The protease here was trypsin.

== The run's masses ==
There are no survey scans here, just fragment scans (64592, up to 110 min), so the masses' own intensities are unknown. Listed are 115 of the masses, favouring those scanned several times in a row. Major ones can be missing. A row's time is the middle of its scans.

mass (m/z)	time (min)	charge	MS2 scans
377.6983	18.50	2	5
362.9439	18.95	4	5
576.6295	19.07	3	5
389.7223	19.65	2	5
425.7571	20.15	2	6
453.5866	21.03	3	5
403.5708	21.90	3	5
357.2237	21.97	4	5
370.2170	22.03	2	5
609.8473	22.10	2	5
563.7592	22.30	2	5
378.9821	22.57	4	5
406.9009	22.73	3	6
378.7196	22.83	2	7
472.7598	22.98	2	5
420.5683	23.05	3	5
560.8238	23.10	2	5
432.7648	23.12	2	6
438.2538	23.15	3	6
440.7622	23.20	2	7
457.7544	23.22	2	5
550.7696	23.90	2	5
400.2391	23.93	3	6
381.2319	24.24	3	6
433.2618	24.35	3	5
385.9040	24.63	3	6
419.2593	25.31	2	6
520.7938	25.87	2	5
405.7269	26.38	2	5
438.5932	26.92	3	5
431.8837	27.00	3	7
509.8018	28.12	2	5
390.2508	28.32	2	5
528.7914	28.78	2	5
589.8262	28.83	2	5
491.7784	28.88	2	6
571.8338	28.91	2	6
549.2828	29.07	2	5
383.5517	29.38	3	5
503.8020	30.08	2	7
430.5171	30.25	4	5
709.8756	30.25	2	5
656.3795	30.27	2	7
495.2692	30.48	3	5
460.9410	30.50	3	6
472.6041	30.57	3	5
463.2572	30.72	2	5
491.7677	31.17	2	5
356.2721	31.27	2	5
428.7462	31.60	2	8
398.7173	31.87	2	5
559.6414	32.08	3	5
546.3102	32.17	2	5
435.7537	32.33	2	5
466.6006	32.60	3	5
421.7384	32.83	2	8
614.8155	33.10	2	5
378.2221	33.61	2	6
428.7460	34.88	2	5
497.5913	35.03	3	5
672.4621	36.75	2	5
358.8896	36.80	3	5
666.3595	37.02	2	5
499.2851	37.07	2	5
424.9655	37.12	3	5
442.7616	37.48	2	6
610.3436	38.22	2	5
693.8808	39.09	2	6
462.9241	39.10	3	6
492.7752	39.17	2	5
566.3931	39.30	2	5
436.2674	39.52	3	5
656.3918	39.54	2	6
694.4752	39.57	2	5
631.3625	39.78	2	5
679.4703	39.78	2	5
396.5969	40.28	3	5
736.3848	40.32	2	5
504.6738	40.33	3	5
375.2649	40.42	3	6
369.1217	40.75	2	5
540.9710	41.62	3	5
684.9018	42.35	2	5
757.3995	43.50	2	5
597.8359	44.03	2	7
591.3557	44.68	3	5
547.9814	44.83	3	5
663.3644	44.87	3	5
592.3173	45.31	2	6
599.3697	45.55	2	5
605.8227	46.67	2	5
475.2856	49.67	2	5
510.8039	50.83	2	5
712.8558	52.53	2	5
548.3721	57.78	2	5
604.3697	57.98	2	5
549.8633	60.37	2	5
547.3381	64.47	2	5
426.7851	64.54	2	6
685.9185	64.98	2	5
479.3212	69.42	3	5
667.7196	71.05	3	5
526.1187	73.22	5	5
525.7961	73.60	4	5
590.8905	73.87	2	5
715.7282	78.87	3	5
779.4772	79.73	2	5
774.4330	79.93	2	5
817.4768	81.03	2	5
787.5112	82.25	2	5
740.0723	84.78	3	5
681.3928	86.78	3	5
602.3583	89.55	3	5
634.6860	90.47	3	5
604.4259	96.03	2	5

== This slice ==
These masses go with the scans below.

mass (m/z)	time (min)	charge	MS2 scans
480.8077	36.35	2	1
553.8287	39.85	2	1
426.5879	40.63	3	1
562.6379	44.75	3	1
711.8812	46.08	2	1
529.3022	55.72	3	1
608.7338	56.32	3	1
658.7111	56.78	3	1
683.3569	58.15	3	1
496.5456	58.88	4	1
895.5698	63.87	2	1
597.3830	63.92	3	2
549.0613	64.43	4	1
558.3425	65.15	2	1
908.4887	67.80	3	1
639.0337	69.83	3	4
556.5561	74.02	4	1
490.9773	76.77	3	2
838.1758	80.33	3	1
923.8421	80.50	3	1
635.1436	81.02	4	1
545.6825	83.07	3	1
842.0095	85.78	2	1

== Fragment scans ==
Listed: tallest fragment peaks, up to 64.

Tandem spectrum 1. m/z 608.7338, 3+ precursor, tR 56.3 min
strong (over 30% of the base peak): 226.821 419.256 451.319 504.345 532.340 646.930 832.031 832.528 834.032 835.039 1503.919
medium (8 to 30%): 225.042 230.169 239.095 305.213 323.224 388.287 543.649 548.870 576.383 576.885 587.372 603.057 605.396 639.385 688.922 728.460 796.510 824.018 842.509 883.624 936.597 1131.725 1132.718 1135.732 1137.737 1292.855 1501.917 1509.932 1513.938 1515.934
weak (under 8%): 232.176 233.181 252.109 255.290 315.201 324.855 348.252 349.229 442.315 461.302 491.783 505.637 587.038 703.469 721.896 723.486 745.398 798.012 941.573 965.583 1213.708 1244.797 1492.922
Top hit: (tmtpro)-NIPVNVK(tmtpro)K(tmtpro)
Confidence: 99%
Could also be: none close
Marked peaks: y1 = 451.32, y2 = 883.62, y2^2 = 442.32, y4^2 = 548.87, y6 = 1292.86, y6^2 = 646.93, y7^2 = 703.47, b1 = 419.26, b2 = 532.34, b4 = 728.46, b5 = 842.51, b6 = 941.57, a2 = 504.35, p-17^3 = 603.06, cleaved tag = 305.21

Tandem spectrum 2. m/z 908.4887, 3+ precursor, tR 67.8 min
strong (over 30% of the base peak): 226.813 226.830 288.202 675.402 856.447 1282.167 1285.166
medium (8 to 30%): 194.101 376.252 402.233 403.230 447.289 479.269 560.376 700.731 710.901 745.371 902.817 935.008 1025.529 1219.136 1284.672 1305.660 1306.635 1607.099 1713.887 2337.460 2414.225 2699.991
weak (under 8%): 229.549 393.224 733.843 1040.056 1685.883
Top hit: (tmtpro)-AALDAGATEAEMK(tmtpro)PIQDDIR
Confidence: 90%
Could also be: none close
Marked peaks: y2 = 288.20, y3 = 403.23, y7 = 856.45, b1 = 376.25, b2 = 447.29, b3 = 560.38, b4 = 675.40, p-17^3 = 902.82

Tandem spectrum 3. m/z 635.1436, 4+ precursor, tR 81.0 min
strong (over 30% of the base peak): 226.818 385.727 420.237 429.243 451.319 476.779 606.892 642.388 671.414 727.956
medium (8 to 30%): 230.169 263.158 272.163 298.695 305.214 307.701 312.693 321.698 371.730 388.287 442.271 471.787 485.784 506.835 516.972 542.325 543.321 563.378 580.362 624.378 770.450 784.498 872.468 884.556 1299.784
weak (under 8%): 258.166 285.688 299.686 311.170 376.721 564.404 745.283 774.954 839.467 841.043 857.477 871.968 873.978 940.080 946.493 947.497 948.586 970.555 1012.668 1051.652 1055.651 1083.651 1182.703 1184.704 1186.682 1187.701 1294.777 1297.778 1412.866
Top hit: (tmtpro)-HTVQSLIIESLK(tmtpro)EK(tmtpro)
Confidence: 99%
Could also be: none close
Marked peaks: y1 = 451.32, y2 = 580.36, y3 = 1012.67, y3^2 = 506.84, y4^2 = 563.38, y5^2 = 606.89, y6^2 = 671.41, y7^2 = 727.96, y8^2 = 784.50, y9^2 = 841.04, y10^2 = 884.56, y11^2 = 948.59, b1 = 442.27, b2 = 543.32, b2^2 = 272.16, b3 = 642.39, b3^2 = 321.70, b4 = 770.45, b4^2 = 385.73, b5 = 857.48, b5^2 = 429.24, b6 = 970.56, b6^2 = 485.78, b7 = 1083.65, b7^2 = 542.33, y11-17^2 = 940.08, b2-18^2 = 263.16, b3-18 = 624.38, b3-18^2 = 312.69, b4-18^2 = 376.72, b5-18 = 839.47, b5-18^2 = 420.24, b6-18^2 = 476.78, a7 = 1055.65, cleaved tag = 305.21

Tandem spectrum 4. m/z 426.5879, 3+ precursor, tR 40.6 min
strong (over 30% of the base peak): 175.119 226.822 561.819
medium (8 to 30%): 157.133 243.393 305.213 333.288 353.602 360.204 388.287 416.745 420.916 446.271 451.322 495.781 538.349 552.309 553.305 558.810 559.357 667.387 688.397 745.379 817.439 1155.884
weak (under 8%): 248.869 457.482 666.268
Top hit: (tmtpro)-REEIASLR
Confidence: 98%
Could also be: none close
Marked peaks: y1 = 175.12, y4 = 446.27, y5 = 559.36, y6 = 688.40, y7 = 817.44, b3^2 = 360.20, b4^2 = 416.75, b6^2 = 495.78, p-17^3 = 420.92, cleaved tag = 305.21

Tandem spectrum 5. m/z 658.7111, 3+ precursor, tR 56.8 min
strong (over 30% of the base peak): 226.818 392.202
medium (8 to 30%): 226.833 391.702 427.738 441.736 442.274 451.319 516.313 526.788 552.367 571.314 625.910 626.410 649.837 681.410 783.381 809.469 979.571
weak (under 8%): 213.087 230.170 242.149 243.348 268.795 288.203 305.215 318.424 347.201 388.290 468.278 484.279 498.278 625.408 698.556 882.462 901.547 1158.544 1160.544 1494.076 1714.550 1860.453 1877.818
Top hit: (tmtpro)-HQ(deam)PDVIGLQETK(tmtpro)
Confidence: 99%
Could also be: none close
Marked peaks: y1 = 451.32, y2 = 552.37, y3 = 681.41, y4 = 809.47, y6 = 979.57, b1 = 442.27, b2 = 571.31, b4^2 = 392.20, b5 = 882.46, b5^2 = 441.74, b6^2 = 498.28, b7^2 = 526.79, internal PD = 213.09, internal LQ = 242.15, cleaved tag = 305.22

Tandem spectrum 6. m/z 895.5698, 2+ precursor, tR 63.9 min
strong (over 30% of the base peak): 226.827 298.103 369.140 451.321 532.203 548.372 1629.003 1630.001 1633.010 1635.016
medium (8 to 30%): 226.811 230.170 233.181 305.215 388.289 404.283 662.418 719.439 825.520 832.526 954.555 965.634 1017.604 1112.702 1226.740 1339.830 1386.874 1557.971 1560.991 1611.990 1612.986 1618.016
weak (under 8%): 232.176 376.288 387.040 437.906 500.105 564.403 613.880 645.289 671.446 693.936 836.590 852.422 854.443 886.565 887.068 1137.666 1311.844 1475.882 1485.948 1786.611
Top hit: (tmtpro)-VK(tmtpro)EFNLK(tmtpro)
Confidence: 99%
Could also be: none close
Marked peaks: y1 = 451.32, y2 = 564.40, y4 = 825.52, y5 = 954.56, y6 = 1386.87, y6^2 = 693.94, b1 = 404.28, b2 = 836.59, b3 = 965.63, b4 = 1112.70, b5 = 1226.74, b5^2 = 613.88, b6 = 1339.83, a1 = 376.29, p-18^2 = 886.57, p-17^2 = 887.07, cleaved tag = 305.22

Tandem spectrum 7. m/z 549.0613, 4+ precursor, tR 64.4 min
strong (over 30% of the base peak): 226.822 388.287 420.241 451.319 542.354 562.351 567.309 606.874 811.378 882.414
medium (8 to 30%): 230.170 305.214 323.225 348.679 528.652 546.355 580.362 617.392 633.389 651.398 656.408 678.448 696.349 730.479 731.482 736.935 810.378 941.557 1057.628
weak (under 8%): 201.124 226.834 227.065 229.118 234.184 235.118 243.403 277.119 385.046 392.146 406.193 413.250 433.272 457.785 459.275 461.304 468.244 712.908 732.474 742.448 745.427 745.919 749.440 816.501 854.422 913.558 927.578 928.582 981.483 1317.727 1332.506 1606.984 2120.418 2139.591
Top hit: (tmtpro)-DFEDAVEK(tmtpro)AEK(tmtpro)
Confidence: 99%
Could also be: none close
Marked peaks: y1 = 451.32, y2 = 580.36, y3 = 651.40, y4^2 = 542.35, y5^2 = 606.87, y6^2 = 656.41, y8^2 = 749.44, b1 = 420.24, b2 = 567.31, b3 = 696.35, b4 = 811.38, b5 = 882.41, b6 = 981.48, y2-18 = 562.35, y3-18 = 633.39, a5 = 854.42, internal VE-28 = 201.12, internal VE = 229.12, internal FE = 277.12, internal FED = 392.15, cleaved tag = 305.21
Probable second peptide in the scan: (tmtpro)-GAIALPHGLGK(tmtpro) (3+, m/z 548.01): b2 = 433.27, b3 = 546.36, b4 = 617.39, y4 = 678.45, b5 = 730.48

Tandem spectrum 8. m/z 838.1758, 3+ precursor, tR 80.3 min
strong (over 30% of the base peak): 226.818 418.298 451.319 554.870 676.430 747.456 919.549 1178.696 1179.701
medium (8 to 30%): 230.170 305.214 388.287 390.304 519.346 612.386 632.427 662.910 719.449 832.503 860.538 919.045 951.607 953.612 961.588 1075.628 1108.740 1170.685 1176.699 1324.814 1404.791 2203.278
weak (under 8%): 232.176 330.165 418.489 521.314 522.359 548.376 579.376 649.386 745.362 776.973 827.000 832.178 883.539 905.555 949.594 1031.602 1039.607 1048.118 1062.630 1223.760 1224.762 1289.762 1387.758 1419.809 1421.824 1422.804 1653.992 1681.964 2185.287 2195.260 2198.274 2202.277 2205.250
Top hit: (tmtpro)-LTLDITNLTDK(tmtpro)PQK(tmtpro)
Confidence: 99%
Could also be: none close
Marked peaks: y1 = 451.32, y2 = 579.38, y3 = 676.43, y4 = 1108.74, y4^2 = 554.87, y5 = 1223.76, y5^2 = 612.39, y6 = 1324.81, y6^2 = 662.91, y7^2 = 719.45, y9^2 = 827.00, y10^2 = 883.54, y13^2 = 1048.12, b1 = 418.30, b2 = 519.35, b3 = 632.43, b4 = 747.46, b5 = 860.54, b6 = 961.59, b7 = 1075.63, b9 = 1289.76, b10 = 1404.79, b11^2 = 919.05, b13^2 = 1031.60, y13-17^2 = 1039.61, b10-17 = 1387.76, a1 = 390.30, p-18^3 = 832.18, p-17^3 = 832.50, internal TLD = 330.17, internal TDK(tmtpro) = 649.39, cleaved tag = 305.21, b11^2+i = 919.55, y5+i = 1224.76

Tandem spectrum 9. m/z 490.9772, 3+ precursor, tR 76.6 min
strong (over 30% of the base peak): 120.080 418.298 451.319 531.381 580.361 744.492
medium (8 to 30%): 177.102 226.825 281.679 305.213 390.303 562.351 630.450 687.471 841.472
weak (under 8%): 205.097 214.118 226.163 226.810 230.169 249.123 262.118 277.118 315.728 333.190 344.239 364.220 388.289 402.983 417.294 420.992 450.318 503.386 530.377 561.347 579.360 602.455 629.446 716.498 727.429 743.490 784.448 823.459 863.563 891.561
Top hit: (tmtpro)-LIVGGFEK(tmtpro)
Confidence: 99%
Could also be: none close
Marked peaks: y1 = 451.32, y1^2 = 226.16, y2 = 580.36, y3 = 727.43, y3^2 = 364.22, y4 = 784.45, y5 = 841.47, b1 = 418.30, b2 = 531.38, b3 = 630.45, b4 = 687.47, b5 = 744.49, b6 = 891.56, y2-18 = 562.35, y2-18^2 = 281.68, y5-18 = 823.46, a1 = 390.30, a2 = 503.39, a3 = 602.46, a5 = 716.50, a6 = 863.56, internal GF-28 = 177.10, internal GF = 205.10, internal VGG = 214.12, internal FE-28 = 249.12, internal GGF = 262.12, internal FE = 277.12, imm. F = 120.08, cleaved tag = 305.21

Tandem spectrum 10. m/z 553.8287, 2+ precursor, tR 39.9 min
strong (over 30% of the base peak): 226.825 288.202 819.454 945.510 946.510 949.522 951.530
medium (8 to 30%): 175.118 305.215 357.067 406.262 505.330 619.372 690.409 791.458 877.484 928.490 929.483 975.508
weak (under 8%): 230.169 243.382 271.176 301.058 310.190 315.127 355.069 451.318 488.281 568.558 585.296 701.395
Top hit: (tmtpro)-TVNAEIR
Confidence: 95%
Could also be: none close
Marked peaks: y1 = 175.12, y2 = 288.20, y4 = 488.28, y6 = 701.40, b1 = 406.26, b2 = 505.33, b3 = 619.37, b4 = 690.41, b5 = 819.45, y2-17 = 271.18, y5-17 = 585.30, a5 = 791.46, internal NAE = 315.13, cleaved tag = 305.22

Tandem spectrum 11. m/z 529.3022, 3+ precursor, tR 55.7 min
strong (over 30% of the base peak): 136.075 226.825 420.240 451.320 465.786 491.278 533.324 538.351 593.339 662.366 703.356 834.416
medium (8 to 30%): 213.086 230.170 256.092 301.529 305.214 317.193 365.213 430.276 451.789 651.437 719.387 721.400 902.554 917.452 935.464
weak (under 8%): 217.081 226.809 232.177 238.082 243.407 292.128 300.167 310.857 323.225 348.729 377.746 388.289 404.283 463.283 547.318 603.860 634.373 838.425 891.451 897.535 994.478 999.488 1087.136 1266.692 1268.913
Top hit: (tmtpro)-DLEGDTLSK(tmtpro)
Confidence: 99%
Could also be: none close
Marked peaks: y1 = 451.32, y2 = 538.35, y3 = 651.44, b1 = 420.24, b2 = 533.32, b3 = 662.37, b4 = 719.39, b5 = 834.42, b6 = 935.46, b6-18 = 917.45, a3 = 634.37, cleaved tag = 305.21
Probable second peptide in the scan: (tmtpro)-DAPDYQYLAAR (3+, m/z 529.61): y3 = 317.19, y4 = 430.28, b2 = 491.28, y5 = 593.34, b4 = 703.36, y6 = 721.40, b6 = 994.48, y8 = 999.49

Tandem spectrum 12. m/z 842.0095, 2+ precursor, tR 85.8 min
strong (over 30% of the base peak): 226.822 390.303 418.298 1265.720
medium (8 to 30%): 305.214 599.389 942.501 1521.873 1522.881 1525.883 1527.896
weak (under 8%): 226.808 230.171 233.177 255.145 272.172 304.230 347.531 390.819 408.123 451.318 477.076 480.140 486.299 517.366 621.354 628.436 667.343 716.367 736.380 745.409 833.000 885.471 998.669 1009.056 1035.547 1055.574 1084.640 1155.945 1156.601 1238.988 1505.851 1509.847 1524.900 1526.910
Top hit: (tmtpro)-IPILGNGDILTPR
Confidence: 75%
Could also be: (tmtpro)-LPILGNGDILTPR, probability 20%
Marked peaks (top candidate): y2 = 272.17, y4 = 486.30, y5 = 599.39, y8 = 885.47, y9 = 942.50, y10 = 1055.57, y12 = 1265.72, b1 = 418.30, b3 = 628.44, b8 = 1084.64, y2-17 = 255.15, a1 = 390.30, p-18^2 = 833.00, cleaved tag = 305.21

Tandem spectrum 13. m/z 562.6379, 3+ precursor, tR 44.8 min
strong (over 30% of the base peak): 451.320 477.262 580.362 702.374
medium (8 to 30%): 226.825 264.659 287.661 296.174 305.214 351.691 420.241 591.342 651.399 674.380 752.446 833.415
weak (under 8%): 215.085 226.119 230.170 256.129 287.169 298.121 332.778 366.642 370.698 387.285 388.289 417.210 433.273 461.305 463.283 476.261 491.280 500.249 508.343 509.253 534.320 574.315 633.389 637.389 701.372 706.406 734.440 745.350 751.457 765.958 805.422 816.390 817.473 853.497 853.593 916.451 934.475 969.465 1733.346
Top hit: (tmtpro)-DGPQMTTAEK(tmtpro)
Confidence: 99%
Could also be: none close
Marked peaks: y1 = 451.32, y2 = 580.36, y3 = 651.40, y4 = 752.45, y5 = 853.50, b1 = 420.24, b2 = 477.26, b3 = 574.32, b4 = 702.37, b5 = 833.42, y3-18 = 633.39, y4-18 = 734.44, b5-17 = 816.39, b6-18 = 916.45, a4 = 674.38, a5 = 805.42, internal PQ = 226.12, cleaved tag = 305.21

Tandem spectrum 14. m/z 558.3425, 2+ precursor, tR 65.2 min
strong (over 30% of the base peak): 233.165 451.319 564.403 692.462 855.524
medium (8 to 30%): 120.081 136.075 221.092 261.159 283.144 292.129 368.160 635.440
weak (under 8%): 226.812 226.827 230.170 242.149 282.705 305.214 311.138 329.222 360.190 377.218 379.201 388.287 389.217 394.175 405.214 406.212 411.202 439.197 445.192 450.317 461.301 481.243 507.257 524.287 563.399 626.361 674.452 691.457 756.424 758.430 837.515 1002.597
Top hit: LFYGALK(tmtpro)
Confidence: 99%
Could also be: none close
Marked peaks: y1 = 451.32, y2 = 564.40, y3 = 635.44, y4 = 692.46, y5 = 855.52, y6 = 1002.60, b2 = 261.16, b4 = 481.24, y4-18 = 674.45, b3-18 = 406.21, a2 = 233.17, internal YG = 221.09, internal GAL = 242.15, internal FY-28 = 283.14, internal YGA = 292.13, internal FY = 311.14, internal FYG = 368.16, internal YGAL = 405.21, internal FYGA = 439.20, imm. F = 120.08, imm. Y = 136.08, cleaved tag = 305.21

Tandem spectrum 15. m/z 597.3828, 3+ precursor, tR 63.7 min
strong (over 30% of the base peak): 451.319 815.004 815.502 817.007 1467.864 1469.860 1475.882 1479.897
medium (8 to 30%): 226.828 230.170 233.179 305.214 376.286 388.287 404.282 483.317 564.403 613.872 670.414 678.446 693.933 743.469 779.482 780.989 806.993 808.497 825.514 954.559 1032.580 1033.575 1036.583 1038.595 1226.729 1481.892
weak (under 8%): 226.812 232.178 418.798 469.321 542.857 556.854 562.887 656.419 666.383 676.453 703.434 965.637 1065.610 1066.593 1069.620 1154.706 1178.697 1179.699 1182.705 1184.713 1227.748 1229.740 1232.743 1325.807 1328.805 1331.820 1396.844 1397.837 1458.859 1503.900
The same neutral mass as scan 6, at another charge and at about the same time. Shared peaks include that scan's b1, b5, b5^2, y1, y2, y4, y5 and y6^2.
Top hit: (tmtpro)-VK(tmtpro)EFNLK(tmtpro)
Confidence: 99%
Could also be: none close
Marked peaks: y1 = 451.32, y2 = 564.40, y3 = 678.45, y4 = 825.51, y5 = 954.56, y6^2 = 693.93, b1 = 404.28, b2^2 = 418.80, b3^2 = 483.32, b4^2 = 556.85, b5 = 1226.73, b5^2 = 613.87, b6^2 = 670.41, a1 = 376.29, cleaved tag = 305.21

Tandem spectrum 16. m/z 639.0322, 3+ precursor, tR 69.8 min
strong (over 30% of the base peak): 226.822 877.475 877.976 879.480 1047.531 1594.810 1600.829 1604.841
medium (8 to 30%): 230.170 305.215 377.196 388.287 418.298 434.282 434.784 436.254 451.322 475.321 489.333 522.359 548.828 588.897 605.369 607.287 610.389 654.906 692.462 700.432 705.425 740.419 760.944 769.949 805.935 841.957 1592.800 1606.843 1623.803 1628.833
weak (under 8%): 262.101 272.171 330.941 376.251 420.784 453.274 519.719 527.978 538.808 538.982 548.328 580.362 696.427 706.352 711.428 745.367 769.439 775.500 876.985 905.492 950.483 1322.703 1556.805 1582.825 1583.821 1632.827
Top hit: (tmtpro)-MK(tmtpro)PMIVTEMAR
Confidence: 99%
Could also be: none close
Marked peaks: y3 = 377.20, y5 = 607.29, y6 = 706.35, y8 = 950.48, y9 = 1047.53, y10^2 = 740.42, b1 = 436.25, b2^2 = 434.78, b4^2 = 548.83, b5^2 = 605.37, b6^2 = 654.91, b7^2 = 705.43, b8^2 = 769.95, b7-18^2 = 696.43, b8-18^2 = 760.94, cleaved tag = 305.22

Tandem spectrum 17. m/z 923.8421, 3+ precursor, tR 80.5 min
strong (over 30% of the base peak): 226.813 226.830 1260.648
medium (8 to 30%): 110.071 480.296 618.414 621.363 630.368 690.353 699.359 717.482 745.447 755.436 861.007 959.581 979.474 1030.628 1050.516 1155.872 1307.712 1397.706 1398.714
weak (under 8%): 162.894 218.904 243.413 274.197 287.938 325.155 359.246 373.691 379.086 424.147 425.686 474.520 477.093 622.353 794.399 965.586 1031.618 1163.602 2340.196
Top hit: (tmtpro)-TVLVGNAAQTLHPIAGQGFNLGMR
Confidence: 90%
Could also be: none close
Marked peaks: y7 = 794.40, y9 = 979.47, y10 = 1050.52, y11 = 1163.60, y12 = 1260.65, y13 = 1397.71, y13^2 = 699.36, b3 = 618.41, b4 = 717.48, b7 = 959.58, b8 = 1030.63, b12^2 = 755.44, imm. H = 110.07, y13+i = 1398.71

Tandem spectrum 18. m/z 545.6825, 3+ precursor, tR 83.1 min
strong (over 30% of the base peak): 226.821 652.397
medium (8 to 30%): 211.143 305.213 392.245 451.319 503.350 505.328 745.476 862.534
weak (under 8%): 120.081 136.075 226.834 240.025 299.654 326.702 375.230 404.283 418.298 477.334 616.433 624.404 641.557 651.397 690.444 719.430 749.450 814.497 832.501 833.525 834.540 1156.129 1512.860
Top hit: no reliable match

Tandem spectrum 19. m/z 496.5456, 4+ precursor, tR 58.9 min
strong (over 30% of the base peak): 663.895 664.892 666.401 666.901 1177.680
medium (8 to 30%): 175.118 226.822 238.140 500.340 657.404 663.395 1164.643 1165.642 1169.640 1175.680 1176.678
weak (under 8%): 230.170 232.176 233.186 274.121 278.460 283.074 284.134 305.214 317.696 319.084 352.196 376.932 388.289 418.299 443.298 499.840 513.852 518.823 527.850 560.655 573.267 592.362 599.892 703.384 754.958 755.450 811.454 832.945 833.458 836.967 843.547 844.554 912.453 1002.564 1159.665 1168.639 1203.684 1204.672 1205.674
Top hit: (tmtpro)-LFGK(tmtpro)PEIDGSRR
Confidence: 90%
Could also be: none close
Marked peaks: y1 = 175.12, y4^2 = 238.14, y6 = 703.38, y6^2 = 352.20, b1 = 418.30, b4^2 = 527.85, b8^2 = 754.96, y8-17 = 912.45, cleaved tag = 305.21

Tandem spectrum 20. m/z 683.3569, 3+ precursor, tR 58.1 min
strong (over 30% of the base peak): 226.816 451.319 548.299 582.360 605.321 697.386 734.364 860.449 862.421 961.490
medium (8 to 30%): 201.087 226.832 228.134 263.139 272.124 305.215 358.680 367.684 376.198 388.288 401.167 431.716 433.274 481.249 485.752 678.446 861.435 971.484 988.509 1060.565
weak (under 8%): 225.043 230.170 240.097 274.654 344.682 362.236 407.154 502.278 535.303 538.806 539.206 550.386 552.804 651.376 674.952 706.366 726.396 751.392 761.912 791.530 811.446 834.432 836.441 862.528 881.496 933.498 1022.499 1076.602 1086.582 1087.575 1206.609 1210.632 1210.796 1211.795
Top hit: (tmtpro)-GADGEQVVQYDMK(tmtpro)
Confidence: 98%
Could also be: none close
Marked peaks: y1 = 451.32, y2 = 582.36, y3 = 697.39, y4 = 860.45, y5 = 988.51, y6 = 1087.58, b1 = 362.24, b2 = 433.27, b3 = 548.30, b4 = 605.32, b5 = 734.36, b6 = 862.42, b7 = 961.49, b8 = 1060.57, y5-17 = 971.48, y5-18^2 = 485.75, a5 = 706.37, a6 = 834.43, a7 = 933.50, internal QV = 228.13, internal QYD = 407.15, cleaved tag = 305.22

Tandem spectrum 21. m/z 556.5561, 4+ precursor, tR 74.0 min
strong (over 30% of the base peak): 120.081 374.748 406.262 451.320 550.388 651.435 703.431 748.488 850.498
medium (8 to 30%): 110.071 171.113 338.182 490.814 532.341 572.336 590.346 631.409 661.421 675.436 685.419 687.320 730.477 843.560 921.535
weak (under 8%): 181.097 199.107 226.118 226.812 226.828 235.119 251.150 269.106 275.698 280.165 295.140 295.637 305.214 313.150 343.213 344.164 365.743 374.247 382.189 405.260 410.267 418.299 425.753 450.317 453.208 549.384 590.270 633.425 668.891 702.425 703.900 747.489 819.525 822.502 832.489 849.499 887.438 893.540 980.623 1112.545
Top hit: (tmtpro)-LNVVLHMPQSIPHDYR
Confidence: 99%
Could also be: none close
Marked peaks: y2 = 338.18, y3 = 453.21, y4 = 590.27, y4^2 = 295.64, y5 = 687.32, y5^2 = 344.16, y7 = 887.44, y9 = 1112.55, b1 = 418.30, b2 = 532.34, b3 = 631.41, b4 = 730.48, b5 = 843.56, b6 = 980.62, b6^2 = 490.81, b9^2 = 668.89, imm. H = 110.07, cleaved tag = 305.21
Probable second peptide in the scan: (tmtpro)-TPSLFAPTVK(tmtpro) (3+, m/z 557.01): y1 = 451.32, y2 = 550.39, b3 = 590.35, y3 = 651.44, b4 = 703.43, y4 = 748.49, y5 = 819.53, b5 = 850.50, b6 = 921.54

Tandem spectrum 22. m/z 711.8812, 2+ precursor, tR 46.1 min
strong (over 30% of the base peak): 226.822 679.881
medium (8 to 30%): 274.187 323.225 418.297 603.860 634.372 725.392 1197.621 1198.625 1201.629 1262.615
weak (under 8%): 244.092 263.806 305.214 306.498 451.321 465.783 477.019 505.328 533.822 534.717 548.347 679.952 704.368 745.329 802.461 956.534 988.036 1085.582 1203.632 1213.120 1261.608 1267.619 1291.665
Top hit: (tmtpro)-LSEPAM(ox)AEVR
Confidence: 90%
Could also be: none close
Marked peaks: y2 = 274.19, b1 = 418.30, b2 = 505.33, b3 = 634.37, b5 = 802.46, y7-64 = 725.39, b7-64 = 956.53, b8-64 = 1085.58, p-64^2 = 679.88, cleaved tag = 305.21

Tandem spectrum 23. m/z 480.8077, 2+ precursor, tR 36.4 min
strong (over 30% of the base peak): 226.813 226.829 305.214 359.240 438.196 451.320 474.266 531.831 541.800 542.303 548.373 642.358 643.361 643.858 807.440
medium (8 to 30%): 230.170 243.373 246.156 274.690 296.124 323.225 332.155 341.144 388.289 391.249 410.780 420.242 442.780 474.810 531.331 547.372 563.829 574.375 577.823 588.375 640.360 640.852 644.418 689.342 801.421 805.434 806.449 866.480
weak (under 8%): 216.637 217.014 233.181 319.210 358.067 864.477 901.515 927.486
Top hit: not identified

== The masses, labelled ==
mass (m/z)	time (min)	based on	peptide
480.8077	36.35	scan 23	unlabelled
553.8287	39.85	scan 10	(tmtpro)-TVNAEIR
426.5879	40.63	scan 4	(tmtpro)-REEIASLR
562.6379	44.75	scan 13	(tmtpro)-DGPQMTTAEK(tmtpro)
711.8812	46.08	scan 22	(tmtpro)-LSEPAM(ox)AEVR
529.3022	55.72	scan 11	(tmtpro)-DLEGDTLSK(tmtpro)
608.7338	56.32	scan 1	(tmtpro)-NIPVNVK(tmtpro)K(tmtpro)
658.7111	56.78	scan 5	(tmtpro)-HQ(deam)PDVIGLQETK(tmtpro)
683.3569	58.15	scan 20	(tmtpro)-GADGEQVVQYDMK(tmtpro)
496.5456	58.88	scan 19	(tmtpro)-LFGK(tmtpro)PEIDGSRR
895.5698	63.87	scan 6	(tmtpro)-VK(tmtpro)EFNLK(tmtpro)
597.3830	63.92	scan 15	(tmtpro)-VK(tmtpro)EFNLK(tmtpro)
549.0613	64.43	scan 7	(tmtpro)-DFEDAVEK(tmtpro)AEK(tmtpro)
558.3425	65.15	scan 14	LFYGALK(tmtpro)
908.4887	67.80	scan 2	(tmtpro)-AALDAGATEAEMK(tmtpro)PIQDDIR
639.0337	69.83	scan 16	(tmtpro)-MK(tmtpro)PMIVTEMAR
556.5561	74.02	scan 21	(tmtpro)-LNVVLHMPQSIPHDYR
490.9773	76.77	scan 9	(tmtpro)-LIVGGFEK(tmtpro)
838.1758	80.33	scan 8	(tmtpro)-LTLDITNLTDK(tmtpro)PQK(tmtpro)
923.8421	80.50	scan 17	(tmtpro)-TVLVGNAAQTLHPIAGQGFNLGMR
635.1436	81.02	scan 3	(tmtpro)-HTVQSLIIESLK(tmtpro)EK(tmtpro)
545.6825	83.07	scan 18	unlabelled
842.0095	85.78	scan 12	(tmtpro)-IPILGNGDILTPR (I or L uncertain)